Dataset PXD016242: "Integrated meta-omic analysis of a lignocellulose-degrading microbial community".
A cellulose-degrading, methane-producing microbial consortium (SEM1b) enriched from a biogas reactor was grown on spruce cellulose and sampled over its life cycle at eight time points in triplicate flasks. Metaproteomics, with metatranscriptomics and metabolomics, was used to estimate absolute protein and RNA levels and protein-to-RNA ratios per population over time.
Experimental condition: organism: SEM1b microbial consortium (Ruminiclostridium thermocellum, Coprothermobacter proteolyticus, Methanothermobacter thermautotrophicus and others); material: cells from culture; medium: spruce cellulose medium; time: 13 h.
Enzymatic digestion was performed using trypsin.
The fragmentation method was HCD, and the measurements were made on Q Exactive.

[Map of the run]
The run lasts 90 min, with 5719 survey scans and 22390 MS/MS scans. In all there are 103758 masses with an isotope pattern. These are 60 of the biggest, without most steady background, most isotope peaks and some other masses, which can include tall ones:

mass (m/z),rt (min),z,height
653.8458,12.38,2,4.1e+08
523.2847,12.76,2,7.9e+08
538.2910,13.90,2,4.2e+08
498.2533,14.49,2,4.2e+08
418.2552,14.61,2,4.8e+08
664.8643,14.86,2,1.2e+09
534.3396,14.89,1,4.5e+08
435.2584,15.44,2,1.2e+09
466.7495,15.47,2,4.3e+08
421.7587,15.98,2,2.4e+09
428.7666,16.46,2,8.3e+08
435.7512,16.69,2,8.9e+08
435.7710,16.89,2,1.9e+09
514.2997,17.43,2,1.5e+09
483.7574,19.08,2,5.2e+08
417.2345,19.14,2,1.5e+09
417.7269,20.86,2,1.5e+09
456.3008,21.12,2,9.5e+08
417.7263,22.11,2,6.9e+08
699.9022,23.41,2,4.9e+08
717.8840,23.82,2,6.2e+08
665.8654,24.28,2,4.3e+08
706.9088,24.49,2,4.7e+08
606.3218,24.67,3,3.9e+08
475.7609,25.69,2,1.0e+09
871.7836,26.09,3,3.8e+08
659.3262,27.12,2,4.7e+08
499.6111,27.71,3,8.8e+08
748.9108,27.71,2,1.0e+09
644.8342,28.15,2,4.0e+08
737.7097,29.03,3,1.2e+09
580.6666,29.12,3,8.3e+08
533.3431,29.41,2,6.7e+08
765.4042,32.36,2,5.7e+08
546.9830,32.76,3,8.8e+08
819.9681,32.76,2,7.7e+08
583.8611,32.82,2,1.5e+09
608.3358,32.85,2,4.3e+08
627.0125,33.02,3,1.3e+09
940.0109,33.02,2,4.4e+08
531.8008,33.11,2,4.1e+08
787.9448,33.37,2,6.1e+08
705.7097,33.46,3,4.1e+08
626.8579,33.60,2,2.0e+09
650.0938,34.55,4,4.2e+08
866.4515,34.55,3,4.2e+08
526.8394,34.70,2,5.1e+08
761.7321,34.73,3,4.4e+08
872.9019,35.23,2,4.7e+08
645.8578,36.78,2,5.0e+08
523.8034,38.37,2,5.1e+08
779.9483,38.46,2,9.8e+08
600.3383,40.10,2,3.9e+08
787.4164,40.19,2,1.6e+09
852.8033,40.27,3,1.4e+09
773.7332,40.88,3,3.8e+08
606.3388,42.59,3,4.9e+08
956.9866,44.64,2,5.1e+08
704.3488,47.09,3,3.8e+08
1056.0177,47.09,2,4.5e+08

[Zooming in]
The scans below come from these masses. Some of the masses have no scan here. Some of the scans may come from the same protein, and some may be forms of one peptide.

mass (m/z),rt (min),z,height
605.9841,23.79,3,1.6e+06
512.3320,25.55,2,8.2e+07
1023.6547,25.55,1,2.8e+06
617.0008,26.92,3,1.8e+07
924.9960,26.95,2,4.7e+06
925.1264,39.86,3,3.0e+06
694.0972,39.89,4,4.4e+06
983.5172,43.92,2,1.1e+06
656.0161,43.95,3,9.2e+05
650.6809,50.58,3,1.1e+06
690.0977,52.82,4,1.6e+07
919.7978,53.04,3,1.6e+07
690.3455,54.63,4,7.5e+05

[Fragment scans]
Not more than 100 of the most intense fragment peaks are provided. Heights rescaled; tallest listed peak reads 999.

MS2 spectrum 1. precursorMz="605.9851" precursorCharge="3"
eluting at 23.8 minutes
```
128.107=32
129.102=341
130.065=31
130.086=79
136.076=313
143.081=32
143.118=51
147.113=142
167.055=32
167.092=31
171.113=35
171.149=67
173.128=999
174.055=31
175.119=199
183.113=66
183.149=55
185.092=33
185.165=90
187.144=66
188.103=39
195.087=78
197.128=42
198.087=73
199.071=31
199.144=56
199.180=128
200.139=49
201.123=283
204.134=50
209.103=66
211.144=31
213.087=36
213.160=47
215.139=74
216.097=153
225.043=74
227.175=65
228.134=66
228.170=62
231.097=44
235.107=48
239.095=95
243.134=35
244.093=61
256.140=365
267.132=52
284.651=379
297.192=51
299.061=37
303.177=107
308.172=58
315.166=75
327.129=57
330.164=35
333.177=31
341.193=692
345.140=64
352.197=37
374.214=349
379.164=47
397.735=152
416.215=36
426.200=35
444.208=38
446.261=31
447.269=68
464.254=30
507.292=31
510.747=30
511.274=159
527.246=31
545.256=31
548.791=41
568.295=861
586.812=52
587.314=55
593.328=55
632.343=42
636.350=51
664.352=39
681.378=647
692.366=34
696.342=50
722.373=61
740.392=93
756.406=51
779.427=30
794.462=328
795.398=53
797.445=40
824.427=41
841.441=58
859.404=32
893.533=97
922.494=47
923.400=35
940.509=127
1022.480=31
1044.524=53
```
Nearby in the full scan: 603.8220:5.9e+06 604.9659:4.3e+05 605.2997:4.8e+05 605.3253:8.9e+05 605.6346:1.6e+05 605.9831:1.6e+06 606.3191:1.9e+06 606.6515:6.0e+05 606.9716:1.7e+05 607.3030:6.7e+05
Possible peptides:
1. SLNTEVKC[Trioxidation]VILGHAQR: 0.90
From: 6-phosphofructokinase 1 (Phosphofructokinase 1)(Phosphohexokinase 1) (ATP-PFK) (COPRO5265_0860, B5Y8V1, Coprothermobacter proteolyticus)
Fragment ions:
a2+ 173.13
y5+ 568.30
y6++ 341.19
y6+ 681.38
y5++ 284.65
y4++ 256.14
y3+ 374.21
y7+ 794.46
b2+ 201.12
y1+ 175.12
y4+ 511.27
internal-NT 216.10
y7++ 397.74
internal-IL-CO 199.18
y2+ 303.18
y8+ 893.53
internal-VI-CO 185.17
internal-GH 195.09
b3+ 315.17
internal-NT-H2O 198.09
y8++ 447.27
b2-H2O+ 183.11
internal-HA 209.10
internal-LN 228.13
internal-IL 227.18
internal-NTE 345.14
internal-VK 228.17
internal-LGH 308.17
internal-NTE-H2O 327.13
y10++ isotope 587.31
y9+ 1044.52
y10++ 586.81
y11++ 636.35
internal-LG-CO 143.12
internal-LN-CO 200.14
internal-VKC[Trioxidation] 379.16
internal-VI 213.16
internal-TE 231.10
internal-NT-CO 188.10
y6-NH3+ 664.35
internal-NTEV 444.21
internal-TE-H2O 213.09
b4+ 416.22
internal-LG 171.11
internal-TEV 330.16
internal-GH-CO 167.09
b5+ 545.26
b9+ 1022.48
b5-H2O+ 527.25

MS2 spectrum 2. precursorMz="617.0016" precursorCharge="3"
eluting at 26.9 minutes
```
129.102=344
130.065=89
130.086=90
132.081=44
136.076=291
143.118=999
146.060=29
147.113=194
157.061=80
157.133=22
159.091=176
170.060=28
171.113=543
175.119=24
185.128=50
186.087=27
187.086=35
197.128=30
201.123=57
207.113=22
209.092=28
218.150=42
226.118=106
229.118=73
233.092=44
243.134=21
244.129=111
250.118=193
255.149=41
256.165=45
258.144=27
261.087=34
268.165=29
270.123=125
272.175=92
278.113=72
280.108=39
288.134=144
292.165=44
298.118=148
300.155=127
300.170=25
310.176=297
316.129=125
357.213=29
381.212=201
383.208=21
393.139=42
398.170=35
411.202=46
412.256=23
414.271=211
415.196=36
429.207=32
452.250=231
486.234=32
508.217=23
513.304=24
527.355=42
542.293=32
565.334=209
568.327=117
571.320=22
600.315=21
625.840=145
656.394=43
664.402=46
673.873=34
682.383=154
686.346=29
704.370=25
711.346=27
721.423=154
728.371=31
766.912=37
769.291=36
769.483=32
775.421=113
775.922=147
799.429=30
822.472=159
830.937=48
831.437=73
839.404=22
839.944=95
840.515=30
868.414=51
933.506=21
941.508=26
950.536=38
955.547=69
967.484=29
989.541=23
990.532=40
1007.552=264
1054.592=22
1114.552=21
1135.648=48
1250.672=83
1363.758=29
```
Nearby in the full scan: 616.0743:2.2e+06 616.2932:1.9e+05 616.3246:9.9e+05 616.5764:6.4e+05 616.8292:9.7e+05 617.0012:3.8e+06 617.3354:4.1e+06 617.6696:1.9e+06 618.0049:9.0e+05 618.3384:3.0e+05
Possible peptides:
1. AVEWLDKGQTGVLAAYK: 0.99
From: 6-phosphofructokinase 1 (Phosphofructokinase 1)(Phosphohexokinase 1) (ATP-PFK) (COPRO5265_0860, B5Y8V1, Coprothermobacter proteolyticus)
Fragment ions:
a2+ 143.12
b2+ 171.11
y1-H2O+ 129.10
y2+ 310.18
immonium Y 136.08
y10+ 1007.55
y4+ 452.25
y5+ 565.33
y3+ 381.21
y1+ 147.11
immonium W 159.09
y8+ 822.47
y13++ 682.38
y7+ 721.42
internal-EW-H2O 298.12
y14++ isotope 775.92
y12++ 625.84
internal-EW-CO 288.13
b3+ 300.16
internal-EW 316.13
y11++ 568.33
y14++ 775.42
internal-DK 244.13
y15++ 839.94
internal-WL-CO 272.18
y1-NH3+ 130.09
y12+ 1250.67
y15-NH3++ 831.44
internal-VE 229.12
internal-VE-CO 201.12
internal-LA 185.13
y15-H2O++ 830.94
y11+ 1135.65
y6+ 664.40
internal-LAA 256.17
y2-H2O+ 292.17
y10-NH3+ 990.53
y9+ 950.54
y14-NH3++ 766.91
internal-VEW 415.20
y13-NH3++ 673.87
b4+ 486.23
internal-DKGQ 429.21
internal-LDK 357.21
y13+ 1363.76
internal-TGV 258.14
internal-GQ 186.09
internal-WL 300.17
y10-H2O+ 989.54
internal-LA-CO 157.13
y9-NH3+ 933.51

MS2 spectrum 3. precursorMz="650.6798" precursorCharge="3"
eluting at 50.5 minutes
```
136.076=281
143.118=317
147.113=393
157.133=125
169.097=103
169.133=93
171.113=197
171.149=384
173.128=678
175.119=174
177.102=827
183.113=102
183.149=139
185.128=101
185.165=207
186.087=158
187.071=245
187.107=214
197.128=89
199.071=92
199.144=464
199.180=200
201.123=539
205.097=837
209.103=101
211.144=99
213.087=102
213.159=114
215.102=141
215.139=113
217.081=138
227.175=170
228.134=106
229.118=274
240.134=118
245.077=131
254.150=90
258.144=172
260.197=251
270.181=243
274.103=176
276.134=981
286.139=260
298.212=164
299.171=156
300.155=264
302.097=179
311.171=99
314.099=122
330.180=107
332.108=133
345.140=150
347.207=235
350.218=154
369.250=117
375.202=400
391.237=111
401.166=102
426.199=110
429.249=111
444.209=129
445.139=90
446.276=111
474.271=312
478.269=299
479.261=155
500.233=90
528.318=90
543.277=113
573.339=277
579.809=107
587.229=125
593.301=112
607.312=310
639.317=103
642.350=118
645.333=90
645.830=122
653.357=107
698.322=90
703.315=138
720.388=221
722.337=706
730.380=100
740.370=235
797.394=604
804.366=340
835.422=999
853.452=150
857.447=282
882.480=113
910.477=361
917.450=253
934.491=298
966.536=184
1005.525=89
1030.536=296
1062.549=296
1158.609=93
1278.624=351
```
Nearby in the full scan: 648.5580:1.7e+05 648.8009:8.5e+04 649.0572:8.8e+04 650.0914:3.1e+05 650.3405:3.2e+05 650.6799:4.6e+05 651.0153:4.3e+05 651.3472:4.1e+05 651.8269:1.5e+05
Possible peptides:
1. GFAVVVVSEGAVLDESMLK: 0.99
From: 6-phosphofructokinase 1 (Phosphofructokinase 1)(Phosphohexokinase 1) (ATP-PFK) (COPRO5265_0860, B5Y8V1, Coprothermobacter proteolyticus)
Fragment ions:
y7+ 835.42
b3+ 276.13
b2+ 205.10
a2+ 177.10
y6+ 722.34
b4+ 375.20
y1+ 147.11
y12+ 1278.62
b5+ 474.27
y5+ 607.31
y4+ 478.27
y8+ 934.49
y10+ 1062.55
b6+ 573.34
y2+ 260.20
internal-AVV 270.18
a4+ 347.21
internal-SEG 274.10
internal-VVV 298.21
internal-SEGA 345.14
internal-DES 332.11
internal-DES-H2O 314.10
internal-AVVV 369.25
a5+ 446.28
y3+ 391.24
internal-GAV 228.13
y9+ 1005.53
Likely co-fragmented peptide: VIHENFGIVEGLMTTVHATTATQK, charge 4, m/z 650.09; its peaks: b2+ 213.16, b3+ 350.22, b4+ 479.26, b5+ 593.30, y7+ 720.39, b6+ 740.37, b7+ 797.39, y8+ 857.45, b8+ 910.48, y11+ 1158.61

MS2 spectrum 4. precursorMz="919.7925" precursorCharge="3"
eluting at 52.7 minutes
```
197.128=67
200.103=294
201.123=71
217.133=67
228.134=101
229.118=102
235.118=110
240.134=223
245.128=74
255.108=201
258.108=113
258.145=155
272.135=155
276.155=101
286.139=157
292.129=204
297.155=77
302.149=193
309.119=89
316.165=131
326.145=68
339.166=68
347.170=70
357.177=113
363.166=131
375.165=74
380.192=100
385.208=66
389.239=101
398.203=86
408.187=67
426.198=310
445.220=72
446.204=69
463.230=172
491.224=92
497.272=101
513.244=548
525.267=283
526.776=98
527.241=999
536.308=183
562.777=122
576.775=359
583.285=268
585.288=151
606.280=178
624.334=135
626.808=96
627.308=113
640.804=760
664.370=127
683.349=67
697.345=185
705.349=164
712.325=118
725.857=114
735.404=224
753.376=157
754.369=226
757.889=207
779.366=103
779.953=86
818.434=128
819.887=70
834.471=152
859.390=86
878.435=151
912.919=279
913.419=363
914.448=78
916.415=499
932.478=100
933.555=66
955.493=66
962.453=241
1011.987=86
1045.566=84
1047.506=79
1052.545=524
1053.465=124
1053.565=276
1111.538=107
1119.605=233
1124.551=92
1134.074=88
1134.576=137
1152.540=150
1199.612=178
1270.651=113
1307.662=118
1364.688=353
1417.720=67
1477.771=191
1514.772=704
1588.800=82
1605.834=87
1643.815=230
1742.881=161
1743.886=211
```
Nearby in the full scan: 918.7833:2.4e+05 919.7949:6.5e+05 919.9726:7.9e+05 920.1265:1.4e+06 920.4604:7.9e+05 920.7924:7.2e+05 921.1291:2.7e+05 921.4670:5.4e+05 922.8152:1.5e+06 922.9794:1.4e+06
Possible peptides:
1. DRPVDEFGHVQLGGMGEVVAQFLEK: 0.99
From: 6-phosphofructokinase 1 (Phosphofructokinase 1)(Phosphohexokinase 1) (ATP-PFK) (COPRO5265_0860, B5Y8V1, Coprothermobacter proteolyticus)
Fragment ions:
b9++ 527.24
b11++ 640.80
b8+ 916.42
b17++ isotope 913.42
b10++ 576.78
y13+ 1364.69
internal-AQ 200.10
b17++ 912.92
b5+ 583.29
b18++ 962.45
y10+ 1119.61
b14++ 754.37
y6+ 735.40
b2-NH3+ 255.11
y14+ 1477.77
b12++ 697.35
y4+ 536.31
internal-GEV 286.14
y2-H2O+ 258.15
b2+ 272.14
y7+ 834.47
b10+ 1152.54
y5+ 664.37
b9+ 1053.47
y12+ 1307.66
b6+ 712.33
b13++ 725.86
b21++ 1111.54
internal-EV 229.12
y2+ 276.16
y3+ 389.24
internal-VQ 228.13
a10+ 1124.55
y15+ 1605.83
b7+ 859.39
b19++ 1011.99
y15-NH3+ 1588.80
b20++ 1047.51
internal-EV-CO 201.12
internal-AQF 347.17
b15++ 819.89
internal-PV 197.13
internal-GEVV 385.21

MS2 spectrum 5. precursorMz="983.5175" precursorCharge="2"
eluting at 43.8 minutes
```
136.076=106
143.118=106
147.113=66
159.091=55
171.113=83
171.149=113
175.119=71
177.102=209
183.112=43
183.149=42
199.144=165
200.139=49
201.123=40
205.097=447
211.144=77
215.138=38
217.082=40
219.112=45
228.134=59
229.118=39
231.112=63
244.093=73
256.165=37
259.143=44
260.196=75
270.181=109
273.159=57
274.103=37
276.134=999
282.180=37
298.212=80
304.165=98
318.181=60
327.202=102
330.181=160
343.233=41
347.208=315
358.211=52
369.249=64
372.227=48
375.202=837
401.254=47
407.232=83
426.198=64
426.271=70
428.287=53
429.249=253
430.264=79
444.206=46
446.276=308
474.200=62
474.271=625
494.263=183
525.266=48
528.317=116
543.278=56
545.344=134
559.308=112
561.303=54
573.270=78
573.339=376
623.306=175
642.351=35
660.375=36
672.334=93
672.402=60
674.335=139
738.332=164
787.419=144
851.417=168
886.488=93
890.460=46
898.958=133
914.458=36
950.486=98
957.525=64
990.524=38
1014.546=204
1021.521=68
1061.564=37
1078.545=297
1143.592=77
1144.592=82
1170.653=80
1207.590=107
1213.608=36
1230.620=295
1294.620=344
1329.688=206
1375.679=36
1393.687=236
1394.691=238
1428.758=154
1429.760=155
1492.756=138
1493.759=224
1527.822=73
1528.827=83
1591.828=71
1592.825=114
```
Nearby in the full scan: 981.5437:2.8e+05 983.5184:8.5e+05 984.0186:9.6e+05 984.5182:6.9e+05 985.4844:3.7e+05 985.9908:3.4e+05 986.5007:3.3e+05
Against scan 3, this peptide measures about 16.00 Da heavier. Shared peaks include that scan's b2+, b3+, b4+, b5+, b6+, y1+ and y2+. Moved by the same mass: scan 3's y3+ to 407.23, y4+ to 494.26, y5+ to 623.31, y6+ to 738.33, y7+ to 851.42.
Possible peptides:
1. GFAVVVVSEGAVLDESM[Oxidation]LK: 0.99
From: 6-phosphofructokinase 1 (Phosphofructokinase 1)(Phosphohexokinase 1) (ATP-PFK) (COPRO5265_0860, B5Y8V1, Coprothermobacter proteolyticus)
Fragment ions:
b3+ 276.13
b4+ 375.20
b5+ 474.27
b2+ 205.10
b6+ 573.34
y12+ 1294.62
a4+ 347.21
a5+ 446.28
y10+ 1078.55
y12-CH4SO+ 1230.62
y13+ isotope 1394.69
y13+ 1393.69
y14+ isotope 1493.76
a2+ 177.10
y13-CH4SO+ 1329.69
y10-CH4SO+ 1014.55
y4+ 494.26
y5+ 623.31
y7+ 851.42
internal-VV 199.14
y6+ 738.33
y14-CH4SO+ isotope 1429.76
y14-CH4SO+ 1428.76
y7-CH4SO+ 787.42
y6-CH4SO+ 674.34
y14+ 1492.76
a6+ 545.34
y15+ isotope 1592.83
internal-VV-CO 171.15
y5-CH4SO+ 559.31
internal-AVV 270.18
y11+ 1207.59
internal-AV-CO 143.12
y8+ 950.49
y8-CH4SO+ 886.49
y3+ 407.23
internal-AV 171.11
y15-CH4SO+ isotope 1528.83
y11-CH4SO+ isotope 1144.59
internal-VVV 298.21
y4-CH4SO+ 430.26
y11-CH4SO+ 1143.59
y2+ 260.20
y15-CH4SO+ 1527.82
y15+ 1591.83
y9+ 1021.52
y1+ 147.11
internal-AVVV 369.25
y9-CH4SO+ 957.53
b7+ 672.40
internal-FAV 318.18
internal-GAV 228.13
internal-FA 219.11
y3-CH4SO+ 343.23
internal-SE 217.08
internal-LD-CO 201.12
internal-LD 229.12
internal-SEG 274.10
y13-H2O+ 1375.68

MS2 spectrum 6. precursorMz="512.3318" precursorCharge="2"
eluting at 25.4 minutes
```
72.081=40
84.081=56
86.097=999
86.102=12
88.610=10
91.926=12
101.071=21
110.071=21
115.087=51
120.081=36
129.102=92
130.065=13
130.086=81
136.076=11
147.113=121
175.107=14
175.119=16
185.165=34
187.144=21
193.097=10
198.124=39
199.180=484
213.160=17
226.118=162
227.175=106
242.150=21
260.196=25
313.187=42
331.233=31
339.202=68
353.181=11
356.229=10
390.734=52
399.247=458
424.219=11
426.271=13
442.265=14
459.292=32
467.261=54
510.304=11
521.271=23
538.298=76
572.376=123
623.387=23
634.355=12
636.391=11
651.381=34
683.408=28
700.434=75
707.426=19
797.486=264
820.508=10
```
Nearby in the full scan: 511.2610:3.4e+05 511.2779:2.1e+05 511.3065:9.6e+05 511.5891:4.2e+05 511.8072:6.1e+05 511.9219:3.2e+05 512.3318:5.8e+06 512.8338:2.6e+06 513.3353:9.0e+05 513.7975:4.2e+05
Possible peptides:
1. ILPQLQALK: 0.99
From: 6-phosphofructokinase 1 (Phosphofructokinase 1)(Phosphohexokinase 1) (ATP-PFK) (COPRO5265_0860, B5Y8V1, Coprothermobacter proteolyticus)
Fragment ions:
immonium L/I 86.10
a2+ 199.18
y7++ 399.25
y7+ 797.49
internal-PQ 226.12
y5+ 572.38
y1+ 147.11
b2+ 227.18
y1-H2O+ 129.10
y1-NH3+ 130.09
internal-PQLQA 538.30
y6+ 700.43
internal-LPQ 339.20
immonium K-NH3 84.08
internal-PQLQ 467.26
y7-NH3++ 390.73
internal-LQA 313.19
internal-PQ-CO 198.12
internal-PQLQAL 651.38
y4+ 459.29
y3+ 331.23
y6-NH3+ 683.41
y2+ 260.20
immonium Q 101.07
internal-QL 242.15
y4-NH3+ 442.27
internal-LQAL 426.27

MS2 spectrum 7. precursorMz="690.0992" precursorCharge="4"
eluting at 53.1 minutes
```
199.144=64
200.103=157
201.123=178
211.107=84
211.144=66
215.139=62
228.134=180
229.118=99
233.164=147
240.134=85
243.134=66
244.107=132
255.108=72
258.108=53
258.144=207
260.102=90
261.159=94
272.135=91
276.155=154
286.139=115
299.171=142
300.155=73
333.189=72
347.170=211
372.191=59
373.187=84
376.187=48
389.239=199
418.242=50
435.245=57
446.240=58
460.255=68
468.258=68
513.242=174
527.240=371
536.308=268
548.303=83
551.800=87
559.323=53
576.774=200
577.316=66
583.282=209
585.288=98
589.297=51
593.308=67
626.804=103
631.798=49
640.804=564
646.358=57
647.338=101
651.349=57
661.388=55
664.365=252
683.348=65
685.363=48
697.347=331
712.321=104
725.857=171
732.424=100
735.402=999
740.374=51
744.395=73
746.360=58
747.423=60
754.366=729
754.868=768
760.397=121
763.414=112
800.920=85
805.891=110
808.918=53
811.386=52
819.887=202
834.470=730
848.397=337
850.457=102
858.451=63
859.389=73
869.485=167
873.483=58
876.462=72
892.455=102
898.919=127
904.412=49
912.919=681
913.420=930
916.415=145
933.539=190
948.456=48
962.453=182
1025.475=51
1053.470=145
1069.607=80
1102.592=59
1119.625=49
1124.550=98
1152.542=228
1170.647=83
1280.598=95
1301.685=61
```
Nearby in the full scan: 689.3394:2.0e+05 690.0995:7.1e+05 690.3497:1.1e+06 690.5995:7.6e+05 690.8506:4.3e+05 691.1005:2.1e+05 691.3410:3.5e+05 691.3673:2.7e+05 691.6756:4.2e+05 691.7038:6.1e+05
Same neutral mass as scan 4, in a different charge state and at about the same time. The peaks in common include that scan's b17++, b18++, y2+, y3+, y4+, y5+, y6+ and y7+.
Possible peptides:
1. DRPVDEFGHVQLGGMGEVVAQFLEK: 0.99
From: 6-phosphofructokinase 1 (Phosphofructokinase 1)(Phosphohexokinase 1) (ATP-PFK) (COPRO5265_0860, B5Y8V1, Coprothermobacter proteolyticus)
Fragment ions:
y6+ 735.40
b17++ isotope 913.42
b14++ isotope 754.87
y7+ 834.47
b14++ 754.37
b17++ 912.92
b11++ 640.80
b9++ 527.24
b16++ 848.40
b12++ 697.35
y4+ 536.31
y5+ 664.37
b10+ 1152.54
internal-AQF 347.17
b5+ 583.28
y2-H2O+ 258.14
b15++ 819.89
b10++ 576.77
y3+ 389.24
y8+ 933.54
b18++ 962.45
internal-VQ 228.13
internal-EV-CO 201.12
b13++ 725.86
internal-AQ 200.10
y2+ 276.16
internal-FL-CO 233.16
b8+ 916.42
b9+ 1053.47
internal-QLG 299.17
internal-GEV 286.14
b6+ 712.32
y5-NH3+ 647.34
internal-EV 229.12
a10+ 1124.55
b11+ 1280.60
internal-FL 261.16
b2+ 272.14
internal-EV-H2O 211.11
b7+ 859.39
b2-NH3+ 255.11
b4+ 468.26
internal-AQFL 460.26
internal-LE 243.13
internal-VV 199.14
internal-LE-CO 215.14
internal-VAQF 446.24
y5-H2O+ 646.36
a9+ 1025.48
b17-NH3++ 904.41
b11-H2O++ 631.80

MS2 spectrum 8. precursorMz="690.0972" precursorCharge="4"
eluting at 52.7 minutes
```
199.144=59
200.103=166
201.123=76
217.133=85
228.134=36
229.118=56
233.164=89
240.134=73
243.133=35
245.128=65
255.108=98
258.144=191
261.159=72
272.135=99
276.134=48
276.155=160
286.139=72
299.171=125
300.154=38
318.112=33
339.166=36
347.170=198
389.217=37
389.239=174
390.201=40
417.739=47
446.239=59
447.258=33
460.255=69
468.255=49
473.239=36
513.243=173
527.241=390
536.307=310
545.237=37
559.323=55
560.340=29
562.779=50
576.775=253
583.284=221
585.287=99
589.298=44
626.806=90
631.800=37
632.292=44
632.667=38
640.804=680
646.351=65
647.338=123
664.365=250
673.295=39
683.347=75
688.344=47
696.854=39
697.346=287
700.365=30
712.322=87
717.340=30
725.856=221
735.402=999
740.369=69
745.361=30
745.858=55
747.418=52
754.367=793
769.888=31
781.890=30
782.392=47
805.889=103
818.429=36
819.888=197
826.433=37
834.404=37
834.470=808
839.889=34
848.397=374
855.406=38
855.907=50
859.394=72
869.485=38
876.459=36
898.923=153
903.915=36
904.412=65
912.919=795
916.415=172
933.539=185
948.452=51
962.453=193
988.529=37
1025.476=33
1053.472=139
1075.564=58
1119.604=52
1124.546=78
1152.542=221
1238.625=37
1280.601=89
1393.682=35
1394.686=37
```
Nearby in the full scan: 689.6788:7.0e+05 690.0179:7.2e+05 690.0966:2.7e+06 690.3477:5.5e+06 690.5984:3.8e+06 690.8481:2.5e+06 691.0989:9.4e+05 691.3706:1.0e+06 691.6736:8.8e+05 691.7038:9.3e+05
Same neutral mass as scan 4, in a different charge state and at about the same time. The peaks in common include scan 4's b18++, y2+, y3+, y4+, y5+, y6+, y7+ and y10+.
Possible peptides:
1. DRPVDEFGHVQLGGMGEVVAQFLEK: 0.99
From: 6-phosphofructokinase 1 (Phosphofructokinase 1)(Phosphohexokinase 1) (ATP-PFK) (COPRO5265_0860, B5Y8V1, Coprothermobacter proteolyticus)
Fragment ions:
y6+ 735.40
y7+ 834.47
b17++ 912.92
b14++ 754.37
b11++ 640.80
b9++ 527.24
b16++ 848.40
y4+ 536.31
b12++ 697.35
b10++ 576.78
y5+ 664.37
b5+ 583.28
b13++ 725.86
b10+ 1152.54
internal-AQF 347.17
b15++ 819.89
b18++ 962.45
y2-H2O+ 258.14
y8+ 933.54
y3+ 389.24
b8+ 916.42
internal-AQ 200.10
y2+ 276.16
b9+ 1053.47
internal-QLG 299.17
y5-NH3+ 647.34
b2+ 272.14
b2-NH3+ 255.11
internal-FL-CO 233.16
b11+ 1280.60
b6+ 712.32
a10+ 1124.55
internal-EV-CO 201.12
internal-FL 261.16
b7+ 859.39
internal-GEV 286.14
internal-AQFL 460.26
b17-NH3++ 904.41
y5-H2O+ 646.35
internal-VV 199.14
internal-VAQF 446.24
internal-EV 229.12
b14-NH3++ 745.86
y10+ 1119.60
b4+ 468.26
internal-QF 276.13
y7++ 417.74
b12-H2O++ 688.34
b11-NH3++ 632.29
internal-FLE 390.20
b11-H2O++ 631.80
b12+ isotope 1394.69
internal-QFL 389.22
internal-VQ 228.13
b17-H2O++ 903.92
b12+ 1393.68
internal-LE 243.13
b16-NH3++ 839.89
internal-MGE 318.11
a9+ 1025.48
b13-NH3++ 717.34
b14-H2O++ 745.36

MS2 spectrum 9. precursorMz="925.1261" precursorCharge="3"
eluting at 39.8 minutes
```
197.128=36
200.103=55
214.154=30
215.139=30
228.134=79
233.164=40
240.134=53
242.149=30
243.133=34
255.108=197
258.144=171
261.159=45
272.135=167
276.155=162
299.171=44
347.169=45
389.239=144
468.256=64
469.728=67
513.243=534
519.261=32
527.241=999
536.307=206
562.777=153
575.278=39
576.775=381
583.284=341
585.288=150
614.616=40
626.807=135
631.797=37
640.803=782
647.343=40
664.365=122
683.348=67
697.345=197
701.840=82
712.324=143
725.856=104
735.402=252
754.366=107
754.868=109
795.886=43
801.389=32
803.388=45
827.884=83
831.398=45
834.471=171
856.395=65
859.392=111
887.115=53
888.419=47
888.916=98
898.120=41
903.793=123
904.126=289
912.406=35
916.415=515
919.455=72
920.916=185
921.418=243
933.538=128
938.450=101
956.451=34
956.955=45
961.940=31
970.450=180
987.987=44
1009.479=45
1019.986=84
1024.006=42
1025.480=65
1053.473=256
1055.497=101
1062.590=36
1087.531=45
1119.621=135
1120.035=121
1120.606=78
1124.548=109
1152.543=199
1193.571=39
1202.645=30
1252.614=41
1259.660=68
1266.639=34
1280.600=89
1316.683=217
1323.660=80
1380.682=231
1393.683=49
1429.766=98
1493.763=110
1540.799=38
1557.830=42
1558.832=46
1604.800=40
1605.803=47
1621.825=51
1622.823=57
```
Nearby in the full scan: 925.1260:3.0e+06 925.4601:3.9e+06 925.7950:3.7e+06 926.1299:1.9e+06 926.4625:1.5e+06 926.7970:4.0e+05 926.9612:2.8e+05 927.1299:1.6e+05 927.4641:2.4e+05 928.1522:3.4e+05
Against scan 7, the neutral mass is about 15.99 Da heavier. Recurring here: scan 7's b14++, y2+, y3+, y4+, y5+, y6+, y7+ and y8+. Moved by the same mass, divided by the ion's charge: scan 7's b15++ to 827.88, b16++ to 856.40, b17++ to 920.92, b18++ to 970.45.
Possible peptides:
1. DRPVDEFGHVQLGGM[Oxidation]GEVVAQFLEK: 0.99
From: 6-phosphofructokinase 1 (Phosphofructokinase 1)(Phosphohexokinase 1) (ATP-PFK) (COPRO5265_0860, B5Y8V1, Coprothermobacter proteolyticus)
Fragment ions:
b9++ 527.24
b11++ 640.80
b8+ 916.42
b10++ 576.78
b5+ 583.28
parent-CH4SO+++ isotope 904.13
b9+ 1053.47
y6+ 735.40
b17++ isotope 921.42
y13+ 1380.68
y13-CH4SO+ 1316.68
y4+ 536.31
b10+ 1152.54
b2-NH3+ 255.11
b12++ 697.35
b17++ 920.92
b18++ 970.45
y2-H2O+ 258.14
y7+ 834.47
b2+ 272.14
y2+ 276.16
y3+ 389.24
b6+ 712.32
y8+ 933.54
parent-CH4SO+++ 903.79
y5+ 664.37
b7+ 859.39
y14+ 1493.76
b14++ isotope 754.87
a10+ 1124.55
b14++ 754.37
b13++ 725.86
b20++ 1055.50
y14-CH4SO+ 1429.77
b11+ 1280.60
b19++ 1019.99
b15++ 827.88
y12+ 1323.66
internal-VQ 228.13
parent-NH3+++ 919.46
y12-CH4SO+ 1259.66
b16++ 856.40
a9+ 1025.48
b4+ 468.26
y15+ isotope 1622.82
internal-AQ 200.10
y15+ 1621.83
b12+ 1393.68
a8+ 888.42
y15-NH3+ isotope 1605.80
y15-CH4SO+ isotope 1558.83
y20-NH3++ 1087.53
internal-AQF 347.17
internal-FL 261.16
a7+ 831.40
internal-QLG 299.17
y15-CH4SO+ 1557.83
internal-FL-CO 233.16
y15-NH3+ 1604.80
y5-NH3+ 647.34
b11-H2O++ 631.80
y9+ 1062.59
internal-PV 197.13
b17-NH3++ 912.41
y11+ 1266.64
internal-LE 243.13
b18-NH3++ 961.94
internal-QL-CO 214.15
y11-CH4SO+ 1202.65
internal-LE-CO 215.14
internal-QL 242.15

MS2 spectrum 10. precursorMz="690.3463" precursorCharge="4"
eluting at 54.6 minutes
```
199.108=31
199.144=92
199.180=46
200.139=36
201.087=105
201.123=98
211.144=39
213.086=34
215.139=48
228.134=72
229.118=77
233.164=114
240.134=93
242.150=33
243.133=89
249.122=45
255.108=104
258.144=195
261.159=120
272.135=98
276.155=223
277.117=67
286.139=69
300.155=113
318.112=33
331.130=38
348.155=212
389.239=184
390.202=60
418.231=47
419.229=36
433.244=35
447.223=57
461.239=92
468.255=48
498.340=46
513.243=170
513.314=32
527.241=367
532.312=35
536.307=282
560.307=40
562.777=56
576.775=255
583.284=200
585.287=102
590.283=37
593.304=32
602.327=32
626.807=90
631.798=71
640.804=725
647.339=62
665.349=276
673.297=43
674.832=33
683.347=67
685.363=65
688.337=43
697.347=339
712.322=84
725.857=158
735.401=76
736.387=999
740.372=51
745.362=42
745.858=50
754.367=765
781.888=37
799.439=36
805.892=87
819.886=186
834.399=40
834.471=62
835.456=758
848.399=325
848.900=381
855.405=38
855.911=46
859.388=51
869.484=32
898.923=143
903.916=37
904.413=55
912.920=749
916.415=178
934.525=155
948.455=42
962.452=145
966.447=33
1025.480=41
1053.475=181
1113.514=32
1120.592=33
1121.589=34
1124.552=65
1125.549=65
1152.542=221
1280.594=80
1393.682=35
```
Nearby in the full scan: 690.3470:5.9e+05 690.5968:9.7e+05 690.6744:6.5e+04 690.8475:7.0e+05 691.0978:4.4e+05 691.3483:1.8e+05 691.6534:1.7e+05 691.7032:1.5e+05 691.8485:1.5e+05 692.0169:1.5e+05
Relative to scan 7, the neutral mass is about 0.99 Da heavier. Recurring here: scan 7's b14++, b15++, b16++, b17++, b18++, y2+, y3+ and y4+. Shifted by that mass: that scan's y5+ to 665.35, y6+ to 736.39, y7+ to 835.46, y8+ to 934.53.
Possible peptides:
1. DRPVDEFGHVQLGGMGEVVAQ[Deamidated]FLEK: 0.99
From: 6-phosphofructokinase 1 (Phosphofructokinase 1)(Phosphohexokinase 1) (ATP-PFK) (COPRO5265_0860, B5Y8V1, Coprothermobacter proteolyticus)
Fragment ions:
y6+ 736.39
b14++ 754.37
y7+ 835.46
b17++ 912.92
b11++ 640.80
b16++ isotope 848.90
b9++ 527.24
b12++ 697.35
b16++ 848.40
y4+ 536.31
y5+ 665.35
b10++ 576.78
y2+ 276.16
b10+ 1152.54
b6-NH3++ 348.16
b5+ 583.28
y2-H2O+ 258.14
b15++ 819.89
y3+ 389.24
b9+ 1053.48
b8+ 916.42
b13++ 725.86
y8+ 934.53
b18++ 962.45
internal-FL 261.16
internal-FL-CO 233.16
internal-VAQ[Deamidated] 300.16
internal-AQ[Deamidated] 201.09
b2-NH3+ 255.11
internal-EV-CO 201.12
b2+ 272.14
internal-VV 199.14
internal-AQ[Deamidated]FL 461.24
internal-LE 243.13
b6+ 712.32
b11+ 1280.59
internal-EV 229.12
internal-VQ 228.13
b11-H2O++ 631.80
internal-GEV 286.14
internal-EF 277.12
a10+ isotope 1125.55
a10+ 1124.55
y5-H2O+ 647.34
internal-Q[Deamidated]FL 390.20
internal-VAQ[Deamidated]F 447.22
b17-NH3++ 904.41
b7+ 859.39
b14-NH3++ 745.86
b4+ 468.26
internal-LE-CO 215.14
y7++ 418.23
internal-EF-CO 249.12
b12-H2O++ 688.34
b14-H2O++ 745.36
a9+ 1025.48
b17-H2O++ 903.92
internal-VQ-CO 200.14
b12+ 1393.68
y10+ isotope 1121.59
internal-MGE 318.11
y10+ 1120.59
internal-QL 242.15
y13-NH3++ 674.83

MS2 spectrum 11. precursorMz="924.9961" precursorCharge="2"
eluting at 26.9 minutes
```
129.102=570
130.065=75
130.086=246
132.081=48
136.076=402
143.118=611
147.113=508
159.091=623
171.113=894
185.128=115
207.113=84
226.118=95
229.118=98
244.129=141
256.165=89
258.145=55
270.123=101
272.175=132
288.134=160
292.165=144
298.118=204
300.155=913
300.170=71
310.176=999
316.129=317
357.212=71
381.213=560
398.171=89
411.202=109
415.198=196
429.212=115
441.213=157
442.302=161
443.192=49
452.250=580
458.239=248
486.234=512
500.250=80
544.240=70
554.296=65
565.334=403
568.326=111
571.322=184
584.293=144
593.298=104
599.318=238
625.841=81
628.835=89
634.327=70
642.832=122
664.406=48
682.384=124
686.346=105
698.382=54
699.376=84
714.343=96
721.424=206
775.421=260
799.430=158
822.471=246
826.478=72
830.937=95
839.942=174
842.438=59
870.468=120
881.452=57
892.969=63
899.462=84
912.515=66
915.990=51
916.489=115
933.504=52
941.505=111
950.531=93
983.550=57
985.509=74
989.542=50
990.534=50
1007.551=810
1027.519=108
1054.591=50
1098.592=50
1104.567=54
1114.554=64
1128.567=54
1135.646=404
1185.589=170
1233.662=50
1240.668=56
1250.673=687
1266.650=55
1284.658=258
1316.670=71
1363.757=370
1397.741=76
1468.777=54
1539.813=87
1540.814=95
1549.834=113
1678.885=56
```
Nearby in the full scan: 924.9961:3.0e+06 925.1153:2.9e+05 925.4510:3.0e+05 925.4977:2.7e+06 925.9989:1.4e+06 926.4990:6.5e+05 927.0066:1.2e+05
Same neutral mass as scan 2, at another charge and at about the same time. Shared peaks include that scan's y11+, y11++, y12+, y12++, y13+, y13++, y14++ and y15++.
Possible peptides:
1. AVEWLDKGQTGVLAAYK: 0.99
From: 6-phosphofructokinase 1 (Phosphofructokinase 1)(Phosphohexokinase 1) (ATP-PFK) (COPRO5265_0860, B5Y8V1, Coprothermobacter proteolyticus)
Fragment ions:
y2+ 310.18
b3+ 300.16
b2+ 171.11
y10+ 1007.55
y12+ 1250.67
immonium W 159.09
a2+ 143.12
y4+ 452.25
y1-H2O+ 129.10
y3+ 381.21
b4+ 486.23
y1+ 147.11
y11+ 1135.65
y5+ 565.33
immonium Y 136.08
y13+ 1363.76
internal-EW 316.13
y14++ 775.42
b12+ 1284.66
a4+ 458.24
y1-NH3+ 130.09
y8+ 822.47
b5+ 599.32
y7+ 721.42
internal-EW-H2O 298.12
internal-VEW 415.20
a5+ 571.32
y15++ 839.94
b11+ 1185.59
internal-EW-CO 288.13
y2-H2O+ 292.17
b11-H2O++ 584.29
internal-DK 244.13
internal-WL-CO 272.18
y13++ 682.38
b12++ 642.83
internal-LA 185.13
internal-EWL 429.21
parent-NH3++ 916.49
y14+ 1549.83
y11++ 568.33
internal-EWL-H2O 411.20
b9+ 1027.52
a6+ 686.35
b11++ 593.30
internal-VE 229.12
b6+ 714.34
y15-H2O++ 830.94
b15+ isotope 1540.81
y9+ 950.53
internal-LAA 256.17
b15+ 1539.81
b8+ 899.46
b13++ 699.38
y12++ 625.84
b13+ 1397.74
internal-LDK 357.21
internal-WL 300.17
internal-EWLD 544.24
b7+ 842.44
b8-H2O+ 881.45
y15+ 1678.89
internal-TGV 258.15
b12-H2O+ 1266.65
b10+ 1128.57
b14+ 1468.78
y9-NH3+ 933.50
parent-H2O++ 915.99
y10-H2O+ 989.54
y6+ 664.41

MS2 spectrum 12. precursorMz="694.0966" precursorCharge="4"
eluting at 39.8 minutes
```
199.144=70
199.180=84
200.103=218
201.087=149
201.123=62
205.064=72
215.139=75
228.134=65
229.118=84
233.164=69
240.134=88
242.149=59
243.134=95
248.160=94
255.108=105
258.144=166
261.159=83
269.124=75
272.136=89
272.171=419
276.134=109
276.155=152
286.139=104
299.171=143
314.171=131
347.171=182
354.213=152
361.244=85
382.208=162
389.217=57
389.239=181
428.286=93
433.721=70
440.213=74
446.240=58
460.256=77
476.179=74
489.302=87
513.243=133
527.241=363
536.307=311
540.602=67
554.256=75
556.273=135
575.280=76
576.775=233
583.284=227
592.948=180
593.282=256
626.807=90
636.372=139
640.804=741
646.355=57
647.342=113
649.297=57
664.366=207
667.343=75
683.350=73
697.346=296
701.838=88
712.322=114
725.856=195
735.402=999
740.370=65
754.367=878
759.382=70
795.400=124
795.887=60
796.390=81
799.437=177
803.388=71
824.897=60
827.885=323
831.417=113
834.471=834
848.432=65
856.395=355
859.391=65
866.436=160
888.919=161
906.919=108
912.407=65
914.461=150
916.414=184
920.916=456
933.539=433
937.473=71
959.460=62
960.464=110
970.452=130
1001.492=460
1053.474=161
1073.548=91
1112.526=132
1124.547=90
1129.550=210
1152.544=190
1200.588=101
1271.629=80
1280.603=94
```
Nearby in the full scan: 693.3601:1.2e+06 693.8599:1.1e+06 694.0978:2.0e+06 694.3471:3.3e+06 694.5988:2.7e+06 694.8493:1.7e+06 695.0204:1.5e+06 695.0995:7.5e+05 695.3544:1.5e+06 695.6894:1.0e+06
Same neutral mass as scan 9, in a different charge state and at about the same time. Recurring here: scan 9's b18++, y2+, y3+, y4+, y5+, y6+, y7+ and y8+.
Possible peptides:
1. DRPVDEFGHVQLGGM[Oxidation]GEVVAQFLEK: 0.99
From: 6-phosphofructokinase 1 (Phosphofructokinase 1)(Phosphohexokinase 1) (ATP-PFK) (COPRO5265_0860, B5Y8V1, Coprothermobacter proteolyticus)
Fragment ions:
y6+ 735.40
b14++ 754.37
y7+ 834.47
b11++ 640.80
b17++ 920.92
y8+ 933.54
b9++ 527.24
b16++ 856.40
b15++ 827.89
y4+ 536.31
b12++ 697.35
b10++ 576.78
b5+ 583.28
internal-AQ 200.10
y5+ 664.37
b13++ 725.86
b10+ 1152.54
b8+ 916.41
internal-AQF 347.17
y3+ 389.24
y2-H2O+ 258.14
b9+ 1053.47
y2+ 276.16
internal-QLG 299.17
b18++ 970.45
b6+ 712.32
y5-NH3+ 647.34
internal-QF 276.13
b2-NH3+ 255.11
internal-GEV 286.14
internal-LE 243.13
b11+ 1280.60
a10+ 1124.55
b2+ 272.14
internal-EV 229.12
internal-FL 261.16
internal-AQFL 460.26
internal-LE-CO 215.14
internal-GM[Oxidation] 205.06
internal-VV 199.14
internal-FL-CO 233.16
b7+ 859.39
internal-VQ 228.13
b17-NH3++ 912.41
internal-EV-CO 201.12
internal-QL 242.15
internal-VAQF 446.24
y5-H2O+ 646.36
internal-QFL 389.22

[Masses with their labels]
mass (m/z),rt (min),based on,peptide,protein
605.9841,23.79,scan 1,SLNTEVKC[Trioxidation]VILGHAQR,6-phosphofructokinase 1 (Phosphofructokinase 1)(Phosphohexokinase 1) (ATP-PFK) (B5Y8V1)
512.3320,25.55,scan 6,ILPQLQALK,6-phosphofructokinase 1 (Phosphofructokinase 1)(Phosphohexokinase 1) (ATP-PFK) (B5Y8V1)
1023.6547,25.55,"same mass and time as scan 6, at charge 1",ILPQLQALK,6-phosphofructokinase 1 (Phosphofructokinase 1)(Phosphohexokinase 1) (ATP-PFK) (B5Y8V1)
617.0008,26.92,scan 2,AVEWLDKGQTGVLAAYK,6-phosphofructokinase 1 (Phosphofructokinase 1)(Phosphohexokinase 1) (ATP-PFK) (B5Y8V1)
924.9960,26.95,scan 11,AVEWLDKGQTGVLAAYK,6-phosphofructokinase 1 (Phosphofructokinase 1)(Phosphohexokinase 1) (ATP-PFK) (B5Y8V1)
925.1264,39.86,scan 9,DRPVDEFGHVQLGGM[Oxidation]GEVVAQFLEK,6-phosphofructokinase 1 (Phosphofructokinase 1)(Phosphohexokinase 1) (ATP-PFK) (B5Y8V1)
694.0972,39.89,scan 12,DRPVDEFGHVQLGGM[Oxidation]GEVVAQFLEK,6-phosphofructokinase 1 (Phosphofructokinase 1)(Phosphohexokinase 1) (ATP-PFK) (B5Y8V1)
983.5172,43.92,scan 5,GFAVVVVSEGAVLDESM[Oxidation]LK,6-phosphofructokinase 1 (Phosphofructokinase 1)(Phosphohexokinase 1) (ATP-PFK) (B5Y8V1)
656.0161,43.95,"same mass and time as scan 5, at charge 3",GFAVVVVSEGAVLDESM[Oxidation]LK,6-phosphofructokinase 1 (Phosphofructokinase 1)(Phosphohexokinase 1) (ATP-PFK) (B5Y8V1)
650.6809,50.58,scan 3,GFAVVVVSEGAVLDESMLK,6-phosphofructokinase 1 (Phosphofructokinase 1)(Phosphohexokinase 1) (ATP-PFK) (B5Y8V1)
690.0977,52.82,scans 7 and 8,DRPVDEFGHVQLGGMGEVVAQFLEK,6-phosphofructokinase 1 (Phosphofructokinase 1)(Phosphohexokinase 1) (ATP-PFK) (B5Y8V1)
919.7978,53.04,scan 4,DRPVDEFGHVQLGGMGEVVAQFLEK,6-phosphofructokinase 1 (Phosphofructokinase 1)(Phosphohexokinase 1) (ATP-PFK) (B5Y8V1)
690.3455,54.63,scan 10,DRPVDEFGHVQLGGMGEVVAQ[Deamidated]FLEK,6-phosphofructokinase 1 (Phosphofructokinase 1)(Phosphohexokinase 1) (ATP-PFK) (B5Y8V1)

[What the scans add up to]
- Scans 1, 2, 3, 4, 5, 6, 7, 8, 9, 10, 11 and 12: 5 peptides of 6-phosphofructokinase 1 (Phosphofructokinase 1)(Phosphohexokinase 1) (ATP-PFK) (COPRO5265_0860, B5Y8V1, Coprothermobacter proteolyticus). These scans cover residues 217-276 and 286-311 of its 344 residues.